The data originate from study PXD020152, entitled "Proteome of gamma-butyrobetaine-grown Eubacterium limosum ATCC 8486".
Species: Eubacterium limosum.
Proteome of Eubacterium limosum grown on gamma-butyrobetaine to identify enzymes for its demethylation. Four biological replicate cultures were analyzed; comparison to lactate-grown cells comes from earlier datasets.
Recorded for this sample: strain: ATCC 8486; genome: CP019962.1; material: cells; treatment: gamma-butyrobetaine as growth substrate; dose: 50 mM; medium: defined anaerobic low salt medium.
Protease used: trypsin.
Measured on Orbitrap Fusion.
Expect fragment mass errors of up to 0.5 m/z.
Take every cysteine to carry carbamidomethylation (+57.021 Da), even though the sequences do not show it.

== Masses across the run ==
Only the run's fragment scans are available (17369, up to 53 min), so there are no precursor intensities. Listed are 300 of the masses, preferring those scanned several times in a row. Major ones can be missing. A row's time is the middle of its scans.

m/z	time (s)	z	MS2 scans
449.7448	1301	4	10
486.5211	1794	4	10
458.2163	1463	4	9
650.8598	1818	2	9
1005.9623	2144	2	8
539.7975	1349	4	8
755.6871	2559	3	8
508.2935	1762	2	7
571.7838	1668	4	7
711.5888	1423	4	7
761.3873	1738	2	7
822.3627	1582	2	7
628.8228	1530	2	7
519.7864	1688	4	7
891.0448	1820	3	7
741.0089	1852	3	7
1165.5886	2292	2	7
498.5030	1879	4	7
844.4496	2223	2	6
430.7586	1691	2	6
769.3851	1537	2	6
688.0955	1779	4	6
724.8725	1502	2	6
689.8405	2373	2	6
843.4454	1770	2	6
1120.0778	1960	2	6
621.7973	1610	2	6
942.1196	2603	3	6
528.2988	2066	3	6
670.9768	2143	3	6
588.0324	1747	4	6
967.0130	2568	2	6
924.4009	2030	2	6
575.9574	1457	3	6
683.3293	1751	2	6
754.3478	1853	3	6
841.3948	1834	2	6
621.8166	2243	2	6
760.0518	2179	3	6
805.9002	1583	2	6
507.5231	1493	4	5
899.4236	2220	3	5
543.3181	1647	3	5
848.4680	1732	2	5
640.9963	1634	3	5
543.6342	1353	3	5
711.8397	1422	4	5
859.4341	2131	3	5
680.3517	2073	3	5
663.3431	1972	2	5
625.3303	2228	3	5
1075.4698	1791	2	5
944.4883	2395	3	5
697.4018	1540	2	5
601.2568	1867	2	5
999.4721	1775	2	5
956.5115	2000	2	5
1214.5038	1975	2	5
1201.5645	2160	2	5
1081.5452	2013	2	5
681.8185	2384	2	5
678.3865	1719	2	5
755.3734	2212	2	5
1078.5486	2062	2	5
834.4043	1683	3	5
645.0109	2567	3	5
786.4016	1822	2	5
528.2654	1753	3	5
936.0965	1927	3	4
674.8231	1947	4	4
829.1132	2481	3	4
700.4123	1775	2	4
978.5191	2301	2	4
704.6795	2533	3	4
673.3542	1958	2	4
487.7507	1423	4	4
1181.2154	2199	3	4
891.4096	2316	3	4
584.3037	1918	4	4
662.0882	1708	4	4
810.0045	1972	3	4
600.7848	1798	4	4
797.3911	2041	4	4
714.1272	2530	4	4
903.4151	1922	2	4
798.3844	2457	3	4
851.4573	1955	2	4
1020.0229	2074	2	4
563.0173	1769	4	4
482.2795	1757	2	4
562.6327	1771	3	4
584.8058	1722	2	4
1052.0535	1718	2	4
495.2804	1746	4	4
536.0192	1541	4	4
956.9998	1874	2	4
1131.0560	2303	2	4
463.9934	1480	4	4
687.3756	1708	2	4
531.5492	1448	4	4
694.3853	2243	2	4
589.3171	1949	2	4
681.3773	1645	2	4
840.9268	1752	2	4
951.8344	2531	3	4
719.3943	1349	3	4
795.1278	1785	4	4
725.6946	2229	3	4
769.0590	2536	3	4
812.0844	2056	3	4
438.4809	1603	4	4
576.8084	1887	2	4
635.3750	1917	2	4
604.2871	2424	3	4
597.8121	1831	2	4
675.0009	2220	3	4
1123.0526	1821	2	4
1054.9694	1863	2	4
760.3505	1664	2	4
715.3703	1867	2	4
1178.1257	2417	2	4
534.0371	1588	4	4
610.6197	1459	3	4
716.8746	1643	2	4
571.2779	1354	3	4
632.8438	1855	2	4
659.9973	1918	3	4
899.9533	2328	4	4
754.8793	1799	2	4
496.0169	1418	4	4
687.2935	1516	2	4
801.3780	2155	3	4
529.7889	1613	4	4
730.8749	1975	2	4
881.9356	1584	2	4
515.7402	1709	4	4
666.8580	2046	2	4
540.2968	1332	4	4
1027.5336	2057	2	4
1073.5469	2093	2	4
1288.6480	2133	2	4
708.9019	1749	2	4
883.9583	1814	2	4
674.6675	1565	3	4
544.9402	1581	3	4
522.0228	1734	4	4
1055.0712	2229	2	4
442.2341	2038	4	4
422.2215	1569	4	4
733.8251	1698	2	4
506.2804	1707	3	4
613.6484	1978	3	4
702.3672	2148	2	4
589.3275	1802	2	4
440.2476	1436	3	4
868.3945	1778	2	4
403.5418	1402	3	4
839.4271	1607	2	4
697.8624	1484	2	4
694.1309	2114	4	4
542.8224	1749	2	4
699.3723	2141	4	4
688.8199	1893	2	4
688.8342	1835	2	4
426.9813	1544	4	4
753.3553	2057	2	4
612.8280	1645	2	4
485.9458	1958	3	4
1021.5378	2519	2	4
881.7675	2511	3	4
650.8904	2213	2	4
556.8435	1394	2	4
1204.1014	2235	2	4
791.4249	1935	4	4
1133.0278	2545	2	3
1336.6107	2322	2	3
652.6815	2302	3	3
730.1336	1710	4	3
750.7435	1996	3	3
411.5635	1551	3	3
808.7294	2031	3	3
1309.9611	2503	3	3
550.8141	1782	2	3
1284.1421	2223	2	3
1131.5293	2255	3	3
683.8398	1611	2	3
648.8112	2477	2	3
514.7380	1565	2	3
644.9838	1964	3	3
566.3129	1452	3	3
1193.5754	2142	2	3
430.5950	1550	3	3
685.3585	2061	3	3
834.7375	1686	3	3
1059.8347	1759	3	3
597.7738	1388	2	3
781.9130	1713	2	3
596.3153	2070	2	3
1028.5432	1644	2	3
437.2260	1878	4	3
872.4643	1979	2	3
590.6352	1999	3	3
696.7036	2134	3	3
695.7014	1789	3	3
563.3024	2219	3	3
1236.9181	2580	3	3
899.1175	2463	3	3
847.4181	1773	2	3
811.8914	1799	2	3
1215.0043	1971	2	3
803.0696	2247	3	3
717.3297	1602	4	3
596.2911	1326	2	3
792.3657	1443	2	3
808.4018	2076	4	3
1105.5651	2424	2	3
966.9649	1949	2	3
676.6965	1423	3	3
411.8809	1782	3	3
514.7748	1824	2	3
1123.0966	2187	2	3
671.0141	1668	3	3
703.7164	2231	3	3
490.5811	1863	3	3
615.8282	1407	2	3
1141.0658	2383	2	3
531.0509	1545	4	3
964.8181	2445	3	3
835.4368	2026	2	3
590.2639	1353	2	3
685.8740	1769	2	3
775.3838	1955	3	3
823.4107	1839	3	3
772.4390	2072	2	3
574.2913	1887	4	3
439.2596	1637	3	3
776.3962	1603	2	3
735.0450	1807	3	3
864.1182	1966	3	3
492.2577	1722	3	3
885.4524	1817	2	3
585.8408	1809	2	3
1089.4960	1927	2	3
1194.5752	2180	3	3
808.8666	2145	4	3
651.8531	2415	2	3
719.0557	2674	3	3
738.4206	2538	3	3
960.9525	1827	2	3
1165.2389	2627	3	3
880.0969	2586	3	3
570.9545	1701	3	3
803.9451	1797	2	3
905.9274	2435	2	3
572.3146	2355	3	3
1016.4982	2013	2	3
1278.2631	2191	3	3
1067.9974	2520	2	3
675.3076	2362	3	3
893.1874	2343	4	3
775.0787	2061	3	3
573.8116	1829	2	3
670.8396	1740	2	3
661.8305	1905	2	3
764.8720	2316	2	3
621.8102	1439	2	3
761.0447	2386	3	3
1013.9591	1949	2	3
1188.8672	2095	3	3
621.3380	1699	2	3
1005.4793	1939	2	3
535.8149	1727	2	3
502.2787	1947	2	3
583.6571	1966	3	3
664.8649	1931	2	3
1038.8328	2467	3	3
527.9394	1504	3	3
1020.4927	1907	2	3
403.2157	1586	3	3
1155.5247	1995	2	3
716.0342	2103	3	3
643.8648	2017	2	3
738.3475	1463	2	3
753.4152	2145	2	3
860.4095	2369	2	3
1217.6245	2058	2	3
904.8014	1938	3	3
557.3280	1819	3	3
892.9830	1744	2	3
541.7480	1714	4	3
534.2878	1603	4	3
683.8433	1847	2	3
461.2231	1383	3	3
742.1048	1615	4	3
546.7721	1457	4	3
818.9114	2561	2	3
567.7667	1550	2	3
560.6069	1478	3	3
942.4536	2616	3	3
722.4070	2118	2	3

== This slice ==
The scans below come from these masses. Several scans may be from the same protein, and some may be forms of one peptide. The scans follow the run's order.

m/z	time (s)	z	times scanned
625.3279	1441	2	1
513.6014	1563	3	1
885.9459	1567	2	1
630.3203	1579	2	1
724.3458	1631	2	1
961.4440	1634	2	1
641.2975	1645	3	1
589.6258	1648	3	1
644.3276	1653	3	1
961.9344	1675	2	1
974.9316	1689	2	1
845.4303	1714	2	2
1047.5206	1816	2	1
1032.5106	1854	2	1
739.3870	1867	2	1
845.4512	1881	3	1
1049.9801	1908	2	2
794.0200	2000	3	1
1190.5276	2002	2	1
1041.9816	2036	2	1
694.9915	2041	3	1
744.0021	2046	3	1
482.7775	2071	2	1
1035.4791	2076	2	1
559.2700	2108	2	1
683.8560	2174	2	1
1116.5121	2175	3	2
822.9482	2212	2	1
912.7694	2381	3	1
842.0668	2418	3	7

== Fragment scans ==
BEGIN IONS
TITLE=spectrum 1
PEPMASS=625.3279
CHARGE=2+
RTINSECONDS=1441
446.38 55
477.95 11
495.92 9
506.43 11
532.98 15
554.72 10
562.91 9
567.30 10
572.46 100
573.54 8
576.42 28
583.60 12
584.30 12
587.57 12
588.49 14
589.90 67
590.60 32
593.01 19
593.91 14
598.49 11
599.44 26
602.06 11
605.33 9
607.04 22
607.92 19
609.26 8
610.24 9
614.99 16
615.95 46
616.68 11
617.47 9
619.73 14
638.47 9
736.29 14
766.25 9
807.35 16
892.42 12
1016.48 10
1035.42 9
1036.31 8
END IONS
Ion assignments: y7 at 736.29, y8 +A at 807.35, y10 +DL at 1035.42, b10 at 1016.48, prec-H2O^2+ at 615.95
Peptide candidates:
1. ITDLAQAM[Oxidation]GVSK - strong, 90%
From: Metal-dependent transcriptional regulator (PTZ04_00940, A0ABT5UIU7)

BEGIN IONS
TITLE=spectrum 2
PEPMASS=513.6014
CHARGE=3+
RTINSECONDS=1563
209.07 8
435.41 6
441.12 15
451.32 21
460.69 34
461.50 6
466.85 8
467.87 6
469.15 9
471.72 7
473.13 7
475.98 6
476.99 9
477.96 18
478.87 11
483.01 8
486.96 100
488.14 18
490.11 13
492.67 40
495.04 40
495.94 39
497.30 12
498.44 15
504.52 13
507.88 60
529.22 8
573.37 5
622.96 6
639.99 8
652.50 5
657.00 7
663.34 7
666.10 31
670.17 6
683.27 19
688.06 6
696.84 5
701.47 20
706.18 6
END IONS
Ion assignments: y6 at 683.27, y7^2+ +W at 435.41, y11^2+ at 666.10, y12^2+ +A at 701.47, b2 +HA at 209.07, b4 +FL at 469.15, b6 +NS at 670.17, b8^2+ +WH at 497.30, b12^2+ at 696.84, y5-NH3 at 529.22, a4 at 441.12, prec-H2O^3+ at 507.88
Peptide candidates:
1. HAFLNSWHQTGLK - very strong, 99%
From: Magnesium-transporting ATPase, P-type 1 (B2M23_09480, A0AAC9W378)

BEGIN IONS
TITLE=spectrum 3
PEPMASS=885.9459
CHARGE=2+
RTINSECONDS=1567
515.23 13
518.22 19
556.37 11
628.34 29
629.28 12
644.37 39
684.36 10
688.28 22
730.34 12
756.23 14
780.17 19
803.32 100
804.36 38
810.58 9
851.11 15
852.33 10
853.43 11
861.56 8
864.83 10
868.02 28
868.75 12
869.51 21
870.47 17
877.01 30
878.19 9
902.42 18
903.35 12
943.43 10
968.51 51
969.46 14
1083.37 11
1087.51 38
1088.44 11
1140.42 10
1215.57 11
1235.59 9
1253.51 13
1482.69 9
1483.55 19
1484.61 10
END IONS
Ion assignments: y5 at 518.22, y7 +GL at 688.28, y8 +N[Deamidated] at 803.32, y9 +V at 902.42, y11 +GQ at 1087.51, y12 +Q at 1215.57, y14^2+ +DE at 730.34, b5 at 556.37, b6 +Q at 684.36, b8 +GQ at 869.51, b9 +V at 968.51, b10 +N[Deamidated] at 1083.37, b11 +G at 1140.42, b12 +L at 1253.51, b12-H2O at 1235.59, prec-H2O^2+ at 877.01, y8 M+1 at 804.36, y9 M+1 at 903.35, b9 M+1 at 969.46, y11 M+1 at 1088.44
Peptide candidates:
1. LVVDEQGQVN[Deamidated]GLGEQGK - very strong, 99%
From: Phage minor structural protein GP20 (B2M23_05345, A0AAC9QSL5)

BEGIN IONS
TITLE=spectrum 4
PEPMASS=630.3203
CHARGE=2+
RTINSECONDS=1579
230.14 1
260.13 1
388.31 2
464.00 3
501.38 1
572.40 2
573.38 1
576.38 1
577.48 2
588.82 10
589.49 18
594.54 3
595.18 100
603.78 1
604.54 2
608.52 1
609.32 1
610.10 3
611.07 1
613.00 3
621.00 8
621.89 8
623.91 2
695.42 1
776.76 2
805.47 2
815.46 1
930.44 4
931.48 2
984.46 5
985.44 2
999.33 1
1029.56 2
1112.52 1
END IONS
Ion assignments: y4 at 501.38, y8 at 930.44, b10 at 1112.52, prec-H2O^2+ at 621.00, y8 M+1 at 931.48
Peptide candidates:
1. DNVDNEALQLK picked at isotope +1 - strong, 90%
From: Phage minor structural protein GP20 (B2M23_05345, A0AAC9QSL5)

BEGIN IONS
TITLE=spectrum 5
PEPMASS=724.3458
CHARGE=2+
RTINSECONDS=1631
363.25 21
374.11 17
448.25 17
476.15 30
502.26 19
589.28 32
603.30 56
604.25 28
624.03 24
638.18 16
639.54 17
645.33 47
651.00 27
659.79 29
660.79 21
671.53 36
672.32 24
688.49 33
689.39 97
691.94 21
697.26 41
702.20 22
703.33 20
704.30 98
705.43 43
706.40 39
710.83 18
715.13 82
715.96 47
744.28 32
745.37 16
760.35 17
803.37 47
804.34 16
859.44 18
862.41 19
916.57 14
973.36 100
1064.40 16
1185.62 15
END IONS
Ion assignments: y3 +QAR at 374.11, y4 +Q at 502.26, y5 +S at 589.28, y6 +D at 704.30, y7 +V at 803.37, y8 +L at 916.57, y11^2+ +DMD at 639.54, b6 at 645.33, b7 +V at 744.28, b8 +D at 859.44, prec-H2O^2+ at 715.13, y6 M+1 at 705.43, b7 M+1 at 745.37, y7 M+1 at 804.34
Peptide candidates:
1. AVDMDLVDSQQAR - very strong, 99%
From: DNA topoisomerase 1 (topA, A0AAC9QXI7)

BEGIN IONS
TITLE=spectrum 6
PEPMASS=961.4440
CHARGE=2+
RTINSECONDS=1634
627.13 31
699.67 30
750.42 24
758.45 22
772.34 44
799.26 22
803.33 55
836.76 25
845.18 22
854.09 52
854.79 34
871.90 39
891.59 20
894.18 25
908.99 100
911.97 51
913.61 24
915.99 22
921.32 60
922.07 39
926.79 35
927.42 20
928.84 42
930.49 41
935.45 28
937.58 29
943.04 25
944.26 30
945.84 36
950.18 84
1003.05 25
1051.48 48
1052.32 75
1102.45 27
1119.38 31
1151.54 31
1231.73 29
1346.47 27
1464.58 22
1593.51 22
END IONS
Ion assignments: y7 at 803.33, y8 +F at 950.18, y9 +T at 1051.48, y15^2+ at 854.79, b7 at 772.34, b10 +VTF at 1119.38, b10-NH3 at 1102.45, y13 or b13 at 1464.58, y14 or b14 at 1593.51
Peptide candidates:
1. TLNEGQEVTFDTEEGPR - strong, 90%
From: Cold-shock protein (B2M23_10720, A0AAC9QUR8)

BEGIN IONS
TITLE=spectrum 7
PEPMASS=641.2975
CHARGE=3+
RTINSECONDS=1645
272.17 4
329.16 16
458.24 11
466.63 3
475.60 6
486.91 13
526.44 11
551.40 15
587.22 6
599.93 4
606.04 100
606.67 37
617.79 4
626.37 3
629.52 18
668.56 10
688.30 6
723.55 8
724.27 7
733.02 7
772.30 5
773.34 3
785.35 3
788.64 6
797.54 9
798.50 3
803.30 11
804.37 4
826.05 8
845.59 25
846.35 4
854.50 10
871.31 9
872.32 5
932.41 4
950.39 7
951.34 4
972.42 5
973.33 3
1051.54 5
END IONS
Same neutral mass as scan 6, in a different charge state and at about the same time. The peaks in common include that scan's b7, y7, y8, y9 and y15^2+.
Ion assignments: y2 +PR at 272.17, y5 +EEG at 587.22, y6 +T at 688.30, y7 +D at 803.30, y8 +F at 950.39, y8^2+ at 475.60, y9 +T at 1051.54, y9^2+ at 526.44, y15^2+ at 854.50, b7 at 772.30, b8 +V at 871.31, b9 +T at 972.42, b9^2+ at 486.91, b11^2+ +FD at 617.79, b12^2+ +T at 668.56, b15^2+ +EEG at 826.05, y7-H2O at 785.35, y8-H2O at 932.41, y8-H2O^2+ at 466.63, y15-H2O^2+ at 845.59, b10-H2O^2+ at 551.40, y3 or b3 at 329.16, y4 or b4 at 458.24, y14^2+ or b14^2+ at 797.54, b7 M+1 at 773.34, y7 M+1 at 804.37, b8 M+1 at 872.32, y8 M+1 at 951.34, b9 M+1 at 973.33
Peptide candidates:
1. TLNEGQEVTFDTEEGPR - very strong, 99%
From: Cold-shock protein (B2M23_10720, A0AAC9QUR8)

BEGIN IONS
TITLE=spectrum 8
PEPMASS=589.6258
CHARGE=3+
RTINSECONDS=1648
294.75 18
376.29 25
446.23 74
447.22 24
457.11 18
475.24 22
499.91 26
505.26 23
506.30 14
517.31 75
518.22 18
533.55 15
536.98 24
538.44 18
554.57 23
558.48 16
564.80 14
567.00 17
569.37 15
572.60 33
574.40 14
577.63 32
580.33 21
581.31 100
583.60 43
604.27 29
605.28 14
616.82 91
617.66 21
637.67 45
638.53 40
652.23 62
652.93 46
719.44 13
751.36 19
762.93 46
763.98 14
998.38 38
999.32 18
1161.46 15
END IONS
Ion assignments: y4 at 446.23, y5 +A at 517.31, y6^2+ +A at 294.75, y7 +Y at 751.36, y7^2+ at 376.29, y11 at 1161.46, y11^2+ at 581.31, y12^2+ +I at 637.67, y13^2+ +Y at 719.44, y14^2+ +S at 762.93, b4-H2O at 475.24, b9-H2O^2+ at 499.91, b11-H2O^2+ at 616.82, b12-H2O^2+ at 652.23, prec-H2O^3+ at 583.60, y4 M+1 at 447.22, y5 M+1 at 518.22
Peptide candidates:
1. EISYIHSDAYAAGELK - very strong, 99%
From: Glutamine--fructose-6-phosphate aminotransferase [isomerizing] (glmS, A0ABT5UNZ4)

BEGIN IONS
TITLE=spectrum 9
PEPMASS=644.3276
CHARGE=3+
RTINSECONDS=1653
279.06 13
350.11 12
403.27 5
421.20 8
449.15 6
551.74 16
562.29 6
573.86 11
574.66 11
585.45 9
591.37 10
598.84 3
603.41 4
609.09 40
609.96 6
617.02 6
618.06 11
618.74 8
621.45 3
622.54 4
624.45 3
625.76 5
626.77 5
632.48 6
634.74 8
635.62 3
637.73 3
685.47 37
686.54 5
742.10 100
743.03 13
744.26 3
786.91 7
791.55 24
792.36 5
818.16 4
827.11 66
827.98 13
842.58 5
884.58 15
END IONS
Ion assignments: y10^2+ at 585.45, y12^2+ +SL at 685.47, y13^2+ +L at 742.10, y14^2+ +V at 791.55, y15^2+ +A at 827.11, y15^3+ at 551.74, y16^2+ +D at 884.58, b2 +YD at 279.06, b3 +A at 350.11, b4 +V at 449.15, b5 +L at 562.29, b15^2+ at 842.58
Peptide candidates:
1. YDAVLSLYHDQGHIATK - very strong, 99%
From: 4-hydroxythreonine-4-phosphate dehydrogenase PdxA (pdxA, A0AAC9QVE9)

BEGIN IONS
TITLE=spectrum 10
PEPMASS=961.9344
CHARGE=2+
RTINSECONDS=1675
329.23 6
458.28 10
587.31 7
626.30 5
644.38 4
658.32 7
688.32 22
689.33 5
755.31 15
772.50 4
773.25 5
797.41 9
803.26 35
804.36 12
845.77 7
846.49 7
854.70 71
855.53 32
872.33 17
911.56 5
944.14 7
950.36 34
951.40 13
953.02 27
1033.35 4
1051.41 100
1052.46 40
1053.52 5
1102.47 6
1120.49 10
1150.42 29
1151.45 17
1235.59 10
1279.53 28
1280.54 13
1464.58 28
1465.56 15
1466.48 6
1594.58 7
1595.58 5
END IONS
Compared with scan 6, this peptide measures about 0.98 Da heavier. Shared peaks include that scan's y7, y8, y9 and y15^2+.
Ion assignments: y3 +GPR at 329.23, y4 +E at 458.28, y5 +E at 587.31, y6 +T at 688.32, y7 +D at 803.26, y8 +F at 950.36, y9 +T at 1051.41, y10 +V at 1150.42, y11 +E at 1279.53, y13 +GQ at 1464.58, y14^2+ +E at 797.41, y15^2+ +N[Deamidated] at 854.70, y16^2+ +L at 911.56, b6 at 644.38, b7 +E at 773.25, b8 +V at 872.33, b10 +TF at 1120.49, b11 +D at 1235.59, b14 +TEE at 1594.58, y9-H2O at 1033.35, y15-H2O^2+ at 845.77, b6-H2O at 626.30, b7-H2O at 755.31, b10-H2O at 1102.47, prec-H2O^2+ at 953.02, y6 M+1 at 689.33, y7 M+1 at 804.36, y8 M+1 at 951.40, y9 M+1 at 1052.46, y10 M+1 at 1151.45, y11 M+1 at 1280.54, b14 M+1 at 1595.58
Peptide candidates:
1. TLN[Deamidated]EGQEVTFDTEEGPR - strong, 95%
From: Cold-shock protein (B2M23_10720, A0AAC9QUR8)

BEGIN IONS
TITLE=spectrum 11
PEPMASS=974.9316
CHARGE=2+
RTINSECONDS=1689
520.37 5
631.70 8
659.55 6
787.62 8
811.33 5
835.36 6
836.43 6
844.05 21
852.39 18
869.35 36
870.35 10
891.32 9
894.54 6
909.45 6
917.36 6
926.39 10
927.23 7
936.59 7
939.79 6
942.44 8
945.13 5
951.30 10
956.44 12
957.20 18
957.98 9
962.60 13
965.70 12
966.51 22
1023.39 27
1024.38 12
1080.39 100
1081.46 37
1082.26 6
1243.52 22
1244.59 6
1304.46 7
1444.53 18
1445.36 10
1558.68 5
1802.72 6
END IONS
Ion assignments: y5 at 520.37, y7 +YQ at 811.33, y10 +GPD at 1080.39, y11 +Y at 1243.52, y13 +SN at 1444.53, y14^2+ +E at 787.62, y15^2+ +I at 844.05, y16^2+ +F at 917.36, b7 at 869.35, b16 at 1802.72, b7-NH3 at 852.39, y8 or b8 at 926.39, y9 or b9 at 1023.39, prec-H2O^2+ at 965.70, b7 M+1 at 870.35, y10 M+1 at 1081.46, y11 M+1 at 1244.59, y13 M+1 at 1445.36
Peptide candidates:
1. DFIESNYGPDYQQSSAK - very strong, 99%
From: DNA topoisomerase 1 (topA, A0AAC9QXI7)

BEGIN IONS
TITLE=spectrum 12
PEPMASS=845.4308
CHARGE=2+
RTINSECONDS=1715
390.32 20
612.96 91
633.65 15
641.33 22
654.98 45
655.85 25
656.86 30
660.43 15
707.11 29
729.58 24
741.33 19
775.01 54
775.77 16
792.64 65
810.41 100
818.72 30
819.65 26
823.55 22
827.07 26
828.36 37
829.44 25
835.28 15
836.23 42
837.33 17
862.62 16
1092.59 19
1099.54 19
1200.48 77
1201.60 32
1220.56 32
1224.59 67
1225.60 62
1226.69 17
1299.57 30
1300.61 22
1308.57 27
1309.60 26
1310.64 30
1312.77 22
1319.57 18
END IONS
Ion assignments: y6 at 741.33, y7 +S at 828.36, y10 +N[Deamidated]GV at 1099.54, y11 +T at 1200.48, y12 +V at 1299.57, y13^2+ +I at 707.11, b3 +LYI at 390.32, y12-H2O^2+ at 641.33, prec-H2O^2+ at 836.23, y7 M+1 at 829.44, y11 M+1 at 1201.60, y12 M+1 at 1300.61
Peptide candidates:
1. LYIVTN[Deamidated]GVSSTQYSR picked at isotope +1 - very weak, 30%
From: Noncanonical pyrimidine nucleotidase, YjjG family (B2M23_17555, A0AAC9W4J9), if the peptide is right

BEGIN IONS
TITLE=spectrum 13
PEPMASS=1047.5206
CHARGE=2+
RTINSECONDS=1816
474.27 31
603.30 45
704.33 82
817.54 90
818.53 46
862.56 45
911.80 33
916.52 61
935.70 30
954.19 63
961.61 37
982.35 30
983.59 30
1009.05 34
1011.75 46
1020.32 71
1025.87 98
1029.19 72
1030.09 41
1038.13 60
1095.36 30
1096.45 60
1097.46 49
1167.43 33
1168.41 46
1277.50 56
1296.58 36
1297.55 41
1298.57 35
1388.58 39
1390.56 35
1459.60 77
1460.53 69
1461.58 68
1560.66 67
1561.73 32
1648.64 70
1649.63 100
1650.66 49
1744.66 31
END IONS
Ion assignments: y4 at 474.27, y5 +E at 603.30, y6 +T at 704.33, y7 +L at 817.54, y8 +V at 916.52, y13 at 1388.58, y15 +GD at 1560.66, y16^2+ +Y at 862.56, y18^2+ +VV at 961.61, b13 at 1277.50, b14 +L at 1390.56, y7 M+1 at 818.53, y15 M+1 at 1561.73
Peptide candidates:
1. ATVVYGDGTDQAVLTEEGIR - very strong, 99%
From: Trk system potassium uptake protein TrkA (trkA, A0AAC9W504)

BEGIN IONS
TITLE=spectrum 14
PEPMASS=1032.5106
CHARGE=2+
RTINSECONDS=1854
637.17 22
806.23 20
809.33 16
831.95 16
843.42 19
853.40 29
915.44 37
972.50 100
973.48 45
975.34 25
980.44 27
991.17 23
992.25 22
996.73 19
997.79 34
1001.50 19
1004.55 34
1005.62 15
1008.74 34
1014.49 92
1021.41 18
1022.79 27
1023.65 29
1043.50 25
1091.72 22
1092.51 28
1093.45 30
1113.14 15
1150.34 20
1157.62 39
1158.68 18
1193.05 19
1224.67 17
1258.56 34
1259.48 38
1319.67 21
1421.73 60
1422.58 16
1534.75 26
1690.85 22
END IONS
Ion assignments: y9 at 915.44, y10 +G at 972.50, y11 +A at 1043.50, y12 +N at 1157.62, y13 +T at 1258.56, y14 +Y at 1421.73, y15 +L at 1534.75, b7 at 806.23, b9 +TN at 1021.41, b10 +A at 1092.51, prec-H2O^2+ at 1023.65, y10 M+1 at 973.48, y12 M+1 at 1158.68, y14 M+1 at 1422.58
Peptide candidates:
1. EADDVLYTNAGPEIAVASTK - strong, 90%
From: Glutamine--fructose-6-phosphate aminotransferase [isomerizing] (glmS, A0ABT5UNZ4)

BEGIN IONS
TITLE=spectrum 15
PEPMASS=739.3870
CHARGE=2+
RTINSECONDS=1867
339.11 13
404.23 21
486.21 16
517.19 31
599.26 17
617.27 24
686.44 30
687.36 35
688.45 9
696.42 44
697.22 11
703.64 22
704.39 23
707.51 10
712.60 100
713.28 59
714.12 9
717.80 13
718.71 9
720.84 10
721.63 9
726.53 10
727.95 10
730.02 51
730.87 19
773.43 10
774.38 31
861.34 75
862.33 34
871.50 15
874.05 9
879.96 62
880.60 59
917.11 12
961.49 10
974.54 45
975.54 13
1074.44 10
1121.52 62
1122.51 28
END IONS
Ion assignments: y3 +NDR at 404.23, y4 +I at 517.19, y6 +GI at 687.36, y7 +S at 774.38, y8 +S at 861.34, y9 +I at 974.54, y10 +F at 1121.52, b6 at 617.27, b7 +S at 704.39, b10 +SGI at 961.49, b11 +I at 1074.44, b4-H2O at 339.11, b5-H2O at 486.21, b6-H2O at 599.26, b8-H2O at 773.43, prec-H2O^2+ at 730.02, y6 M+1 at 688.45, y8 M+1 at 862.33, y9 M+1 at 975.54, y10 M+1 at 1122.51
Peptide candidates:
1. EAGVFISSGIINDR - very strong, 99%
From: Ribosomal protein L11 methyltransferase (prmA, A0AAC9QV57)

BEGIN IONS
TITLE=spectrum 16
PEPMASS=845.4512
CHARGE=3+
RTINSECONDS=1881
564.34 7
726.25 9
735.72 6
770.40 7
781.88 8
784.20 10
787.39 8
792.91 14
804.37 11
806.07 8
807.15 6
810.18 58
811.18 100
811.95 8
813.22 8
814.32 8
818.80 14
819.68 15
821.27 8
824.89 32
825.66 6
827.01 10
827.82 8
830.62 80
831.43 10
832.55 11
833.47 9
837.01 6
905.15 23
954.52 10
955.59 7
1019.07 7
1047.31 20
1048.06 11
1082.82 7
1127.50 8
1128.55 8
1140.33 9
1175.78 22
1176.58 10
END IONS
Ion assignments: y10 at 1127.50, y10^2+ at 564.34, y16^2+ at 770.40, y17^2+ +A at 806.07, y19^2+ +VV at 905.15, y20^2+ +V at 954.52, y22^2+ +GQ at 1047.31, y23^2+ +A at 1082.82, y24^2+ +D at 1140.33, y25^2+ +A at 1175.78, y25^3+ at 784.20, b8 at 726.25, y10 M+1 at 1128.55
Peptide candidates:
1. ALADAGQVVVAAGGGGIPVYAQGN[Deamidated]HLK - moderate, 65%
2. ALADAGQVVVAAGGGGIPVYAQ[Deamidated]GNHLK - very weak, 20%
Same sequence; the site is what is uncertain.
From: Carbamate kinase (arcC, A0AAC9W4L9)

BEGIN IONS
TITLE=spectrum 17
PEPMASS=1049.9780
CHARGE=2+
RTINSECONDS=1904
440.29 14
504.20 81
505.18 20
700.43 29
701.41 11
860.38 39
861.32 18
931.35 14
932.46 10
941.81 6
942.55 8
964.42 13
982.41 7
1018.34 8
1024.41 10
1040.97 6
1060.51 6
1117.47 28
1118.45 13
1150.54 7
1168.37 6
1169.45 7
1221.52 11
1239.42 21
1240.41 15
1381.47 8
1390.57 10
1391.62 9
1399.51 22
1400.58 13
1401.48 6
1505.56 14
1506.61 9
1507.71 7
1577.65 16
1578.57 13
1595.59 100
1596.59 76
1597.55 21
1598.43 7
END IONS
Ion assignments: y4 at 504.20, y6 +PV at 700.43, y7 +C at 860.38, y8 +A at 931.35, y9 +E at 1060.51, y10 +G at 1117.47, y12 +CL at 1390.57, y13 +D at 1505.56, y16^2+ +YTL at 941.81, b8 at 982.41, b10 +GE at 1168.37, b11 +A at 1239.42, b12 +C at 1399.51, b14 +PV at 1595.59, b8-H2O at 964.42, b10-H2O at 1150.54, b11-H2O at 1221.52, b12-H2O at 1381.47, b14-H2O at 1577.65, prec-H2O^2+ at 1040.97, y4 M+1 at 505.18, y6 M+1 at 701.41, y7 M+1 at 861.32, y8 M+1 at 932.46, y10 M+1 at 1118.45, b11 M+1 at 1240.41, y12 M+1 at 1391.62, b12 M+1 at 1400.58, y13 M+1 at 1506.61, b14-H2O M+1 at 1578.57, b14 M+1 at 1596.59
Peptide candidates:
1. SEYTLDCLGEACPVPLM[Oxidation]K - very strong, 99%
From: Response regulator SirA (B2M23_03320, A0AAC9QRZ5)

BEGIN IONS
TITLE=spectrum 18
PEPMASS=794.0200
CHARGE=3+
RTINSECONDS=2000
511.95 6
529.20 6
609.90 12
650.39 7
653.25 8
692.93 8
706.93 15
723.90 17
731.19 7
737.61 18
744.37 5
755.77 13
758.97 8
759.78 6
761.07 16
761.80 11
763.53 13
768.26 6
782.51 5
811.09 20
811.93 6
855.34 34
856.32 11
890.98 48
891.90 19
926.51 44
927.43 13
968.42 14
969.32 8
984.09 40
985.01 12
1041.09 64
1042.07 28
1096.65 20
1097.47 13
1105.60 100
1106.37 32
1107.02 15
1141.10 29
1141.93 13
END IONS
Ion assignments: y5 at 653.25, y6 +D at 768.26, y7 +S at 855.34, y8 +I at 968.42, y10^2+ +HI at 609.90, y12^2+ +IE at 731.19, y13^2+ +C at 811.09, y14^2+ +C at 890.98, y15^2+ +A at 926.51, y16^2+ +D at 984.09, y17^2+ +N at 1041.09, y18^2+ +E at 1105.60, y18^3+ at 737.61, y19^2+ +A at 1141.10, y19^3+ at 761.07, b5 at 529.20, b12^2+ at 706.93, b13^2+ +I at 763.53, y18-H2O^2+ at 1096.65, y7 M+1 at 856.32, y8 M+1 at 969.32
Peptide candidates:
1. VAENDACCIEHIISDETFEK - very strong, 99%
From: Metal-dependent transcriptional regulator (PTZ04_00940, A0ABT5UIU7)

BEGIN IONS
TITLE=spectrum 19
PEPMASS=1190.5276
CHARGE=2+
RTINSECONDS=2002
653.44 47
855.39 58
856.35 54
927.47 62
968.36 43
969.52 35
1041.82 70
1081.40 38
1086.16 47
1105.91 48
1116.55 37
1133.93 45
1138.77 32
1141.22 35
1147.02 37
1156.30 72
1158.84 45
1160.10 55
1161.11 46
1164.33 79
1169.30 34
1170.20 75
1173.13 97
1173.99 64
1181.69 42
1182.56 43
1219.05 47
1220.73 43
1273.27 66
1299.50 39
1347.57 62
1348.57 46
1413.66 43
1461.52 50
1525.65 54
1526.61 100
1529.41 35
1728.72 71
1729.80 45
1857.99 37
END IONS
The same neutral mass as scan 18, in a different charge state and at about the same time. Recurring here: that scan's y5, y7, y8 and y19^2+.
Ion assignments: y5 at 653.44, y7 +SD at 855.39, y8 +I at 968.36, y9 +I at 1081.40, y11 +EH at 1347.57, y19^2+ at 1141.22, b11 at 1299.50, b13 +II at 1525.65, prec-H2O^2+ at 1181.69, y11 M+1 at 1348.57
Peptide candidates:
1. VAENDACCIEHIISDETFEK - strong, 90%
From: Metal-dependent transcriptional regulator (PTZ04_00940, A0ABT5UIU7)

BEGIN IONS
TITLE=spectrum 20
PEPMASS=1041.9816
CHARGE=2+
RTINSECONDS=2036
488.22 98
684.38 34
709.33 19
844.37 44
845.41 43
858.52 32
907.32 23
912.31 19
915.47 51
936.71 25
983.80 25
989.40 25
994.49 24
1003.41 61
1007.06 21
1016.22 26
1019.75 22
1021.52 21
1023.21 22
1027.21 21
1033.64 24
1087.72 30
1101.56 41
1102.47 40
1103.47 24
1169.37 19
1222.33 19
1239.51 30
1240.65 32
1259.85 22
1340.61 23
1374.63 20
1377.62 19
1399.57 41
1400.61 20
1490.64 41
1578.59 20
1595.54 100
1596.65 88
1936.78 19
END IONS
Against scan 17, the neutral mass is about 15.99 Da lighter. Shared peaks include that scan's b11, b12 and b14. Moved by the same mass: that scan's y4 to 488.22, y6 to 684.38, y7 to 844.37, y8 to 915.47, y10 to 1101.56.
Ion assignments: y4 at 488.22, y6 +PV at 684.38, y7 +C at 844.37, y8 +A at 915.47, y10 +GE at 1101.56, y12 +CL at 1374.63, b6 at 709.33, b11 at 1239.51, b12 +C at 1399.57, b14 +PV at 1595.54, b17 +PLM at 1936.78, y17-H2O^2+ at 989.40, b9-H2O at 1021.52, b14-NH3 at 1578.59, b12 M+1 at 1400.61, b14 M+1 at 1596.65
Peptide candidates:
1. SEYTLDCLGEACPVPLMK - strong, 90%
From: Response regulator SirA (B2M23_03320, A0AAC9QRZ5)

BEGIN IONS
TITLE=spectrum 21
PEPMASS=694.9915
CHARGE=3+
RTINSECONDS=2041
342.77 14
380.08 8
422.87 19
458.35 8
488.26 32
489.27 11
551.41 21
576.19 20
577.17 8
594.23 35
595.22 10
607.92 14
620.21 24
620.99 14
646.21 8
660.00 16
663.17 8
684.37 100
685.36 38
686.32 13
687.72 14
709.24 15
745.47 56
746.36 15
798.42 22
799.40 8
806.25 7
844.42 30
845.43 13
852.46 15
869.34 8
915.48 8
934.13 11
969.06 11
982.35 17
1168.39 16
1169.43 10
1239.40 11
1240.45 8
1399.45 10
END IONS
Same neutral mass as scan 20, in a different charge state and at about the same time. The peaks in common include that scan's b6, b11, b12, y4, y6, y7 and y8.
Ion assignments: y4 at 488.26, y6 +PV at 684.37, y6^2+ at 342.77, y7 +C at 844.42, y7^2+ at 422.87, y8 +A at 915.48, y8^2+ at 458.35, y10^2+ +GE at 551.41, y11^2+ +L at 607.92, y12^2+ +C at 687.72, y13^2+ +D at 745.47, y15^2+ +TL at 852.46, y16^2+ +Y at 934.13, b3 +SEY at 380.08, b5 +TL at 594.23, b6 +D at 709.24, b7 +C at 869.34, b8 +L at 982.35, b10 +GE at 1168.39, b11 +A at 1239.40, b11^2+ at 620.21, b12 +C at 1399.45, b14^2+ +PV at 798.42, b17^2+ +PLM at 969.06, y4 M+1 at 489.27, b5 M+1 at 595.22, y6 M+1 at 685.36, y7 M+1 at 845.43, b10 M+1 at 1169.43, b11 M+1 at 1240.45
Peptide candidates:
1. SEYTLDCLGEACPVPLMK - very strong, 99%
From: Response regulator SirA (B2M23_03320, A0AAC9QRZ5)

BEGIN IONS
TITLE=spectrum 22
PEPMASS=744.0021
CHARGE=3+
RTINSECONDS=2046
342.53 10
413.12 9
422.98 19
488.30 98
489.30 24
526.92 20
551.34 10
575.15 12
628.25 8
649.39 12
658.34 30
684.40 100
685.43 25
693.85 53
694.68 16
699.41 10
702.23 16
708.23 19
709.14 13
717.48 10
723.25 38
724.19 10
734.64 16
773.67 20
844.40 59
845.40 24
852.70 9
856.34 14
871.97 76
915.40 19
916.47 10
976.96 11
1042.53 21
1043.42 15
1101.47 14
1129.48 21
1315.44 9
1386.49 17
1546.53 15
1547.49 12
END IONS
Against scan 21, this peptide measures about 147.03 Da heavier. The peaks in common include that scan's y4, y6, y7, y8, y10^2+ and y15^2+. Shifted by that mass, divided by the ion's charge: that scan's b6 to 856.34 (b7 here), b8 to 1129.48 (b9 here), b10 to 1315.44 (b11 here), b11 to 1386.49 (b12 here), b11^2+ to 693.85 (b12^2+ here).
Ion assignments: y4 at 488.30, y6 +PV at 684.40, y7 +C at 844.40, y8 +A at 915.40, y10 +GE at 1101.47, y10^2+ at 551.34, y15^2+ at 852.70, b5 at 628.25, b7 +LD at 856.34, b9 +CL at 1129.48, b11 +GE at 1315.44, b11^2+ at 658.34, b12 +A at 1386.49, b12^2+ at 693.85, b13 +C at 1546.53, b13^2+ at 773.67, b15^2+ +PV at 871.97, b17^2+ +PL at 976.96, b18^2+ +M at 1042.53, b6-H2O at 723.25, b11-H2O^2+ at 649.39, y4 M+1 at 489.30, y6 M+1 at 685.43, b6-H2O M+1 at 724.19, y7 M+1 at 845.40, y8 M+1 at 916.47, b13 M+1 at 1547.49
Peptide candidates:
1. M[Oxidation]SEYTLDCLGEACPVPLMK - strong, 90%
From: Response regulator SirA (B2M23_03320, A0AAC9QRZ5)

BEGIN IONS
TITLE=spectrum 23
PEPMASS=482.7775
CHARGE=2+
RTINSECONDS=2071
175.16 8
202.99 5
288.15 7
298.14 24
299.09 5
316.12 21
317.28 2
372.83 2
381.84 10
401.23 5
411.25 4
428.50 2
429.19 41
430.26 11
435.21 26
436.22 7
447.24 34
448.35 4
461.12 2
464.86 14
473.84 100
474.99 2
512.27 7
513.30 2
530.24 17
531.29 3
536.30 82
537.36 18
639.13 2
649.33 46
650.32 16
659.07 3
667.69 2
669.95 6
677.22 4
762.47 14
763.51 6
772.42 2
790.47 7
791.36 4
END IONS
Ion assignments: y3 +FIR at 435.21, y4 +T at 536.30, y5 +L at 649.33, y6 +L at 762.47, y6^2+ at 381.84, b2 +DS at 202.99, b3 +L at 316.12, b4 +L at 429.19, b5 +T at 530.24, b6 +F at 677.22, b7 +I at 790.47, b3-H2O at 298.14, b4-H2O at 411.25, b5-H2O at 512.27, b7-H2O at 772.42, a4 at 401.23, prec-H2O^2+ at 473.84, b4 M+1 at 430.26, y3 M+1 at 436.22, b5-H2O M+1 at 513.30, b5 M+1 at 531.29, y4 M+1 at 537.36, y5 M+1 at 650.32, y6 M+1 at 763.51, b7 M+1 at 791.36
Peptide candidates:
1. DSLLTFIR - very strong, 99%
From: 4-hydroxythreonine-4-phosphate dehydrogenase PdxA (pdxA, A0AAC9QVE9)

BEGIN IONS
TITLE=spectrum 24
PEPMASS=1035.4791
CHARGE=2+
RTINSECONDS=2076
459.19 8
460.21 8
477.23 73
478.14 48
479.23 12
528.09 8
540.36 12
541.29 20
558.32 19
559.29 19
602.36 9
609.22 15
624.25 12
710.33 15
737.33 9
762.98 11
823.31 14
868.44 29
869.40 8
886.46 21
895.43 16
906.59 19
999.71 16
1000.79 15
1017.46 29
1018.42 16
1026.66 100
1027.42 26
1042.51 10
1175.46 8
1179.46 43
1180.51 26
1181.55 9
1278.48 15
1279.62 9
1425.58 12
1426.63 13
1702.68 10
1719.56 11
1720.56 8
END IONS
Ion assignments: y6 at 624.25, y7 +I at 737.33, y9 +SA at 895.43, y10 +F at 1042.51, y11 +H at 1179.46, y12 +V at 1278.48, y13 +F at 1425.58, y14^2+ +V at 762.98, y17^2+ +GDD at 906.59, b10 at 1175.46, b16 at 1719.56, b5-H2O at 528.09, prec-H2O^2+ at 1026.66, y11 M+1 at 1180.51, y12 M+1 at 1279.62, b16 M+1 at 1720.56
Peptide candidates:
1. EEGDDVFVHFSAITGDGFK - very strong, 99%
From: Cold-shock protein (B2M23_10720, A0AAC9QUR8)

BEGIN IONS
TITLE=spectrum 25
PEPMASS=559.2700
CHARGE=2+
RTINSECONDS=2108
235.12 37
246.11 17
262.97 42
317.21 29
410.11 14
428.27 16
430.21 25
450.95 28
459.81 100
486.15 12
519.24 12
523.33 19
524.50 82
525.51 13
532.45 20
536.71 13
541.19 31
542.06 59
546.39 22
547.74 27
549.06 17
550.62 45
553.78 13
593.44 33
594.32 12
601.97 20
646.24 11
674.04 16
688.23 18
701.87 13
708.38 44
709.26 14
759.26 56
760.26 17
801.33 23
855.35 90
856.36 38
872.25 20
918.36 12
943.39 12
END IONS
Ion assignments: y2 +AR at 246.11, y3 +A at 317.21, y4 +I at 430.21, y5 +Y at 593.44, y6 +D at 708.38, y7 +F at 855.35, y7^2+ at 428.27, b2 +DF at 262.97, b3 +F at 410.11, b5 +DY at 688.23, b6 +I at 801.33, b7 +A at 872.25, b8 +A at 943.39, a2 at 235.12, prec-H2O^2+ at 550.62, y5 M+1 at 594.32, y6 M+1 at 709.26, y7 M+1 at 856.36
Peptide candidates:
1. DFFDYIAAR - very strong, 99%
From: Noncanonical pyrimidine nucleotidase, YjjG family (B2M23_17555, A0AAC9W4J9)

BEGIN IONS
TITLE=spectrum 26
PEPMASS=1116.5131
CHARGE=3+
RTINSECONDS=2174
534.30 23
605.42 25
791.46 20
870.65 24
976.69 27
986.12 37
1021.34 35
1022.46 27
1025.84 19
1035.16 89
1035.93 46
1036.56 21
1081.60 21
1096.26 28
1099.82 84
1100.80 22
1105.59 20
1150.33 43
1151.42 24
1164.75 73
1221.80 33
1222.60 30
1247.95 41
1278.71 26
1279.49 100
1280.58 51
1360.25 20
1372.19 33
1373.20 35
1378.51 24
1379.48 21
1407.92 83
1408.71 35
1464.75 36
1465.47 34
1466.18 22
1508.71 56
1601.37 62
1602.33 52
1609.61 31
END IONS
Ion assignments: y4 at 534.30, y5 +A at 605.42, y6 +W at 791.46, y8 +DD at 1021.34, y9 +E at 1150.33, y10 +E at 1279.49, y11 +V at 1378.51, y21^2+ at 1247.95, b16^2+ at 870.65, b19^2+ +TEV at 1035.16, b20^2+ +E at 1099.82, b22^2+ +ED at 1221.80, b24^2+ +DW at 1372.19, b25^2+ +A at 1407.92, b26^2+ +N at 1464.75, b28^2+ +SW at 1601.37, b18-H2O^2+ at 976.69, y17^2+ or b19-H2O^2+ at 1025.84, y8 M+1 at 1022.46, y9 M+1 at 1151.42, y10 M+1 at 1280.58, y11 M+1 at 1379.48
Peptide candidates:
1. KLPACGLNPGECELSITEVEEDDWANSWK - very strong, 99%
From: Ribosomal protein L11 methyltransferase (prmA, A0AAC9QV57)

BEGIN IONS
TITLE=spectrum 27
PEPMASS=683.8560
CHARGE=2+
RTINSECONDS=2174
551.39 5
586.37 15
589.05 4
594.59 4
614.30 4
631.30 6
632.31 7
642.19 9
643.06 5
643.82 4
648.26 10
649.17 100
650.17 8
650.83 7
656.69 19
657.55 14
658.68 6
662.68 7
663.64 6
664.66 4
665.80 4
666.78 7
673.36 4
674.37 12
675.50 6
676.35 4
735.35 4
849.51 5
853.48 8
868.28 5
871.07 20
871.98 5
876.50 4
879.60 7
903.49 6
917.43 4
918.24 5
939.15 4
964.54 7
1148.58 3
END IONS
Ion assignments: y5 at 551.39, y7 +AI at 735.35, y8 +N at 849.51, y9 +D at 964.54, y11 +AL at 1148.58, b6 at 632.31, b9 +AIS at 903.49, b6-H2O at 614.30
Peptide candidates:
1. SMALDNAISGFLK - strong, 90%
From: Phage minor structural protein GP20 (B2M23_05345, A0AAC9QSL5)

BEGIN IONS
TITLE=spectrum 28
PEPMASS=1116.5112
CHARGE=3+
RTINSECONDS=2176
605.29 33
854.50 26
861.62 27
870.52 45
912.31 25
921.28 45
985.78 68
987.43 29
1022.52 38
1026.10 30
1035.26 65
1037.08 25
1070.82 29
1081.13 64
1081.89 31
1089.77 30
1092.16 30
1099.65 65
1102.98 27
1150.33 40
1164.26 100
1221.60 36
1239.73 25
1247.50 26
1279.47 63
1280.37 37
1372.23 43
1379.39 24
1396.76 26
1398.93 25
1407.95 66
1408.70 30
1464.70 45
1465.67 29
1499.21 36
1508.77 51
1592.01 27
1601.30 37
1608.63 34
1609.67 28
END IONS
The same precursor as scan 26 and at about the same time. Shared peaks include that scan's b24^2+, b25^2+, b26^2+, b28^2+, y5, y9, y10 and y21^2+.
Ion assignments: y5 at 605.29, y9 at 1150.33, y10 +E at 1279.47, y13 +TEV at 1608.63, y17^2+ at 1026.10, y21^2+ at 1247.50, b8 at 854.50, b16^2+ at 870.52, b17^2+ +T at 921.28, b18^2+ +E at 985.78, b19^2+ +V at 1035.26, b20^2+ +E at 1099.65, b21^2+ +E at 1164.26, b22^2+ +D at 1221.60, b24^2+ +DW at 1372.23, b25^2+ +A at 1407.95, b26^2+ +N at 1464.70, b28^2+ +SW at 1601.30, y14^2+ or b16-H2O^2+ at 861.62, b17-H2O^2+ or b17-NH3^2+ at 912.31, y10 M+1 at 1280.37, y13 M+1 at 1609.67
Peptide candidates:
1. KLPACGLNPGECELSITEVEEDDWANSWK - very strong, 99%
From: Ribosomal protein L11 methyltransferase (prmA, A0AAC9QV57)

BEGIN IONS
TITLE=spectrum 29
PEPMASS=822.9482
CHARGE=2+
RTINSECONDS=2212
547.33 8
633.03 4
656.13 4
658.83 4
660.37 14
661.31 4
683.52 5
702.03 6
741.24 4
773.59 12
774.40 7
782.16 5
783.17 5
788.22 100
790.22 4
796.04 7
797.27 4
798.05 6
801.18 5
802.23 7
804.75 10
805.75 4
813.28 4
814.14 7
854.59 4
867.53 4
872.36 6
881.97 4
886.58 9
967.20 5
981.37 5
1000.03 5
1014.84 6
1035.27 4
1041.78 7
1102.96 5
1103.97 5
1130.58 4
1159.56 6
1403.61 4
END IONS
Ion assignments: y5 at 547.33, y6 +L at 660.37, y7 +I at 773.59, y8 +I at 886.58, y10 +CL at 1159.56, y13^2+ +GAD at 702.03, b8 at 872.36, b7-H2O at 741.24, prec-H2O^2+ at 814.14, y6 M+1 at 661.31, y7 M+1 at 774.40
Peptide candidates:
1. EIGADCLIILTAVEK - very strong, 99%
From: Carbamate kinase (arcC, A0AAC9W4L9)

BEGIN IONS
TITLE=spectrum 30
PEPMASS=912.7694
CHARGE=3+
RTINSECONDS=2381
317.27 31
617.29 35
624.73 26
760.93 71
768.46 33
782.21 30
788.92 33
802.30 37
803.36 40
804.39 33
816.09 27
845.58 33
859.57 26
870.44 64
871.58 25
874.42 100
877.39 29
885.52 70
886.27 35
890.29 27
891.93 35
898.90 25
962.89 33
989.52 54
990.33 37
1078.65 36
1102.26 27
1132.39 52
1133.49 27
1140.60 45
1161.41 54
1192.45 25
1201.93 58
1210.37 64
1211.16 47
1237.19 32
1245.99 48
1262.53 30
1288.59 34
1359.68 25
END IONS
Ion assignments: y3 +AAR at 317.27, y6 +NSV at 617.29, y7 +W at 803.36, y9 +GE at 989.52, y11^2+ +QM at 624.73, y15^2+ at 859.57, b10 at 1132.39, b12 +NI at 1359.68, b15^2+ +EQM at 874.42, b20^2+ at 1161.41, b21^2+ +V at 1210.37, b22^2+ +A at 1245.99, b22-H2O^2+ at 1237.19, y9 M+1 at 990.33, b10 M+1 at 1133.49
Peptide candidates:
1. TLNDEGFEILNIEQMGEWNSVAAR - strong, 90%
From: Ribosomal protein L11 methyltransferase (prmA, A0AAC9QV57)

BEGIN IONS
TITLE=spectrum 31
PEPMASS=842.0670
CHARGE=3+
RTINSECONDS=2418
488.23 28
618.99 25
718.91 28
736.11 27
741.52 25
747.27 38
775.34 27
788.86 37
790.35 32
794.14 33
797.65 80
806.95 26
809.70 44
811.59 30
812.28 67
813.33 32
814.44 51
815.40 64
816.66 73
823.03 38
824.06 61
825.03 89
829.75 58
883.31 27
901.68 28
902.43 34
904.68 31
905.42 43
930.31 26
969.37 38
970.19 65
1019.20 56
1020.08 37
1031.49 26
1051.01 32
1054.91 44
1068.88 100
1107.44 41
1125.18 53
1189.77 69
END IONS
Ion assignments: y4 at 488.23, y7 +WEV at 902.43, y8 +E at 1031.49, b7 at 736.11, b10 +IEE at 1107.44, b13^2+ +VDD at 718.91, b14^2+ +G at 747.27, b15^2+ +E at 812.28, b17^2+ +WE at 969.37, b18^2+ +V at 1019.20, b19^2+ +V at 1068.88, b20^2+ +I at 1125.18, b21^2+ +E at 1189.77
Peptide candidates:
1. AQGHNVEIEEVDDGEWEVVIEK - very strong, 99%
From: Response regulator SirA (B2M23_03320, A0AAC9QRZ5)

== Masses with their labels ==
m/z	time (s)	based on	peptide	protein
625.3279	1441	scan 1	ITDLAQAM[Oxidation]GVSK	Metal-dependent transcriptional regulator (A0ABT5UIU7)
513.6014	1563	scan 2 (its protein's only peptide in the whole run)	HAFLNSWHQTGLK	Magnesium-transporting ATPase, P-type 1 (A0AAC9W378) (rests on one peptide)
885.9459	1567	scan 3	LVVDEQGQVN[Deamidated]GLGEQGK	Phage minor structural protein GP20 (A0AAC9QSL5)
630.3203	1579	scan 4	DNVDNEALQLK picked at isotope +1	Phage minor structural protein GP20 (A0AAC9QSL5)
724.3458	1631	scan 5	AVDMDLVDSQQAR	topA
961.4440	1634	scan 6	TLNEGQEVTFDTEEGPR	Cold-shock protein (A0AAC9QUR8)
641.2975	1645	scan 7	TLNEGQEVTFDTEEGPR	Cold-shock protein (A0AAC9QUR8)
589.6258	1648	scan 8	EISYIHSDAYAAGELK	glmS
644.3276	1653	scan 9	YDAVLSLYHDQGHIATK	pdxA
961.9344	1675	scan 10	TLN[Deamidated]EGQEVTFDTEEGPR	Cold-shock protein (A0AAC9QUR8)
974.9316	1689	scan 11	DFIESNYGPDYQQSSAK	topA
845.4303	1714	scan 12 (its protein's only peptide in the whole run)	LYIVTN[Deamidated]GVSSTQYSR picked at isotope +1 (only a guess)	Noncanonical pyrimidine nucleotidase, YjjG family (A0AAC9W4J9), if the peptide is right (rests on one peptide)
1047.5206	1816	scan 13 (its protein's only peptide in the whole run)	ATVVYGDGTDQAVLTEEGIR	trkA (rests on one peptide)
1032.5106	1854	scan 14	EADDVLYTNAGPEIAVASTK	glmS
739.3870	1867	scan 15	EAGVFISSGIINDR	prmA
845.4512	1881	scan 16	ALADAGQVVVAAGGGGIPVYAQGN[Deamidated]HLK (site uncertain)	arcC
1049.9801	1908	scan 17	SEYTLDCLGEACPVPLM[Oxidation]K	Response regulator SirA (A0AAC9QRZ5)
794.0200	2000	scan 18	VAENDACCIEHIISDETFEK	Metal-dependent transcriptional regulator (A0ABT5UIU7)
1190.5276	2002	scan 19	VAENDACCIEHIISDETFEK	Metal-dependent transcriptional regulator (A0ABT5UIU7)
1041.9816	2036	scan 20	SEYTLDCLGEACPVPLMK	Response regulator SirA (A0AAC9QRZ5)
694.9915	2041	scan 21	SEYTLDCLGEACPVPLMK	Response regulator SirA (A0AAC9QRZ5)
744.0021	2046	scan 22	M[Oxidation]SEYTLDCLGEACPVPLMK	Response regulator SirA (A0AAC9QRZ5)
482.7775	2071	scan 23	DSLLTFIR	pdxA
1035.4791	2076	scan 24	EEGDDVFVHFSAITGDGFK	Cold-shock protein (A0AAC9QUR8)
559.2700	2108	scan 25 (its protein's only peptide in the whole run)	DFFDYIAAR	Noncanonical pyrimidine nucleotidase, YjjG family (A0AAC9W4J9) (rests on one peptide)
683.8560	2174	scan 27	SMALDNAISGFLK	Phage minor structural protein GP20 (A0AAC9QSL5)
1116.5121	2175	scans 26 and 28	KLPACGLNPGECELSITEVEEDDWANSWK	prmA
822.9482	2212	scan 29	EIGADCLIILTAVEK	arcC
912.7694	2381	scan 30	TLNDEGFEILNIEQMGEWNSVAAR	prmA
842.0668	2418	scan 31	AQGHNVEIEEVDDGEWEVVIEK	Response regulator SirA (A0AAC9QRZ5)

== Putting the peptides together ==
- Scans 1, 18 and 19: 2 peptides of Metal-dependent transcriptional regulator (PTZ04_00940, A0ABT5UIU7). These scans cover residues 31-42 and 100-119 of its 128 residues.
- Scans 3, 4 and 27: 3 peptides of Phage minor structural protein GP20 (B2M23_05345, A0AAC9QSL5). These scans cover residues 59-69, 90-102 and 121-137 of its 194 residues.
- Scans 5 and 11: 2 peptides of DNA topoisomerase 1 (topA, A0AAC9QXI7). These scans cover residues 127-139 and 318-334 of its 692 residues.
- Scans 6, 7, 10 and 24: 2 peptides of Cold-shock protein (B2M23_10720, A0AAC9QUR8). These scans cover residues 21-56 of its 66 residues.
- Scans 8 and 14: 2 peptides of Glutamine--fructose-6-phosphate aminotransferase [isomerizing] (glmS, A0ABT5UNZ4). These scans cover residues 383-402 and 488-503 of its 608 residues.
- Scans 9 and 23: 2 peptides of 4-hydroxythreonine-4-phosphate dehydrogenase PdxA (pdxA, A0AAC9QVE9). These scans cover residues 181-188 and 259-275 of its 333 residues.
- Scans 15, 26, 28 and 30: 3 peptides of Ribosomal protein L11 methyltransferase (prmA, A0AAC9QV57). These scans cover residues 87-115, 268-281 and 288-311 of its 314 residues.
- Scans 16 and 29: 2 peptides of Carbamate kinase (arcC, A0AAC9W4L9). These scans cover residues 177-203 and 221-235 of its 310 residues.
- Scans 17, 20, 21, 22 and 31: 3 peptides of Response regulator SirA (B2M23_03320, A0AAC9QRZ5). These scans cover residues 1-19 and 52-73 of its 75 residues.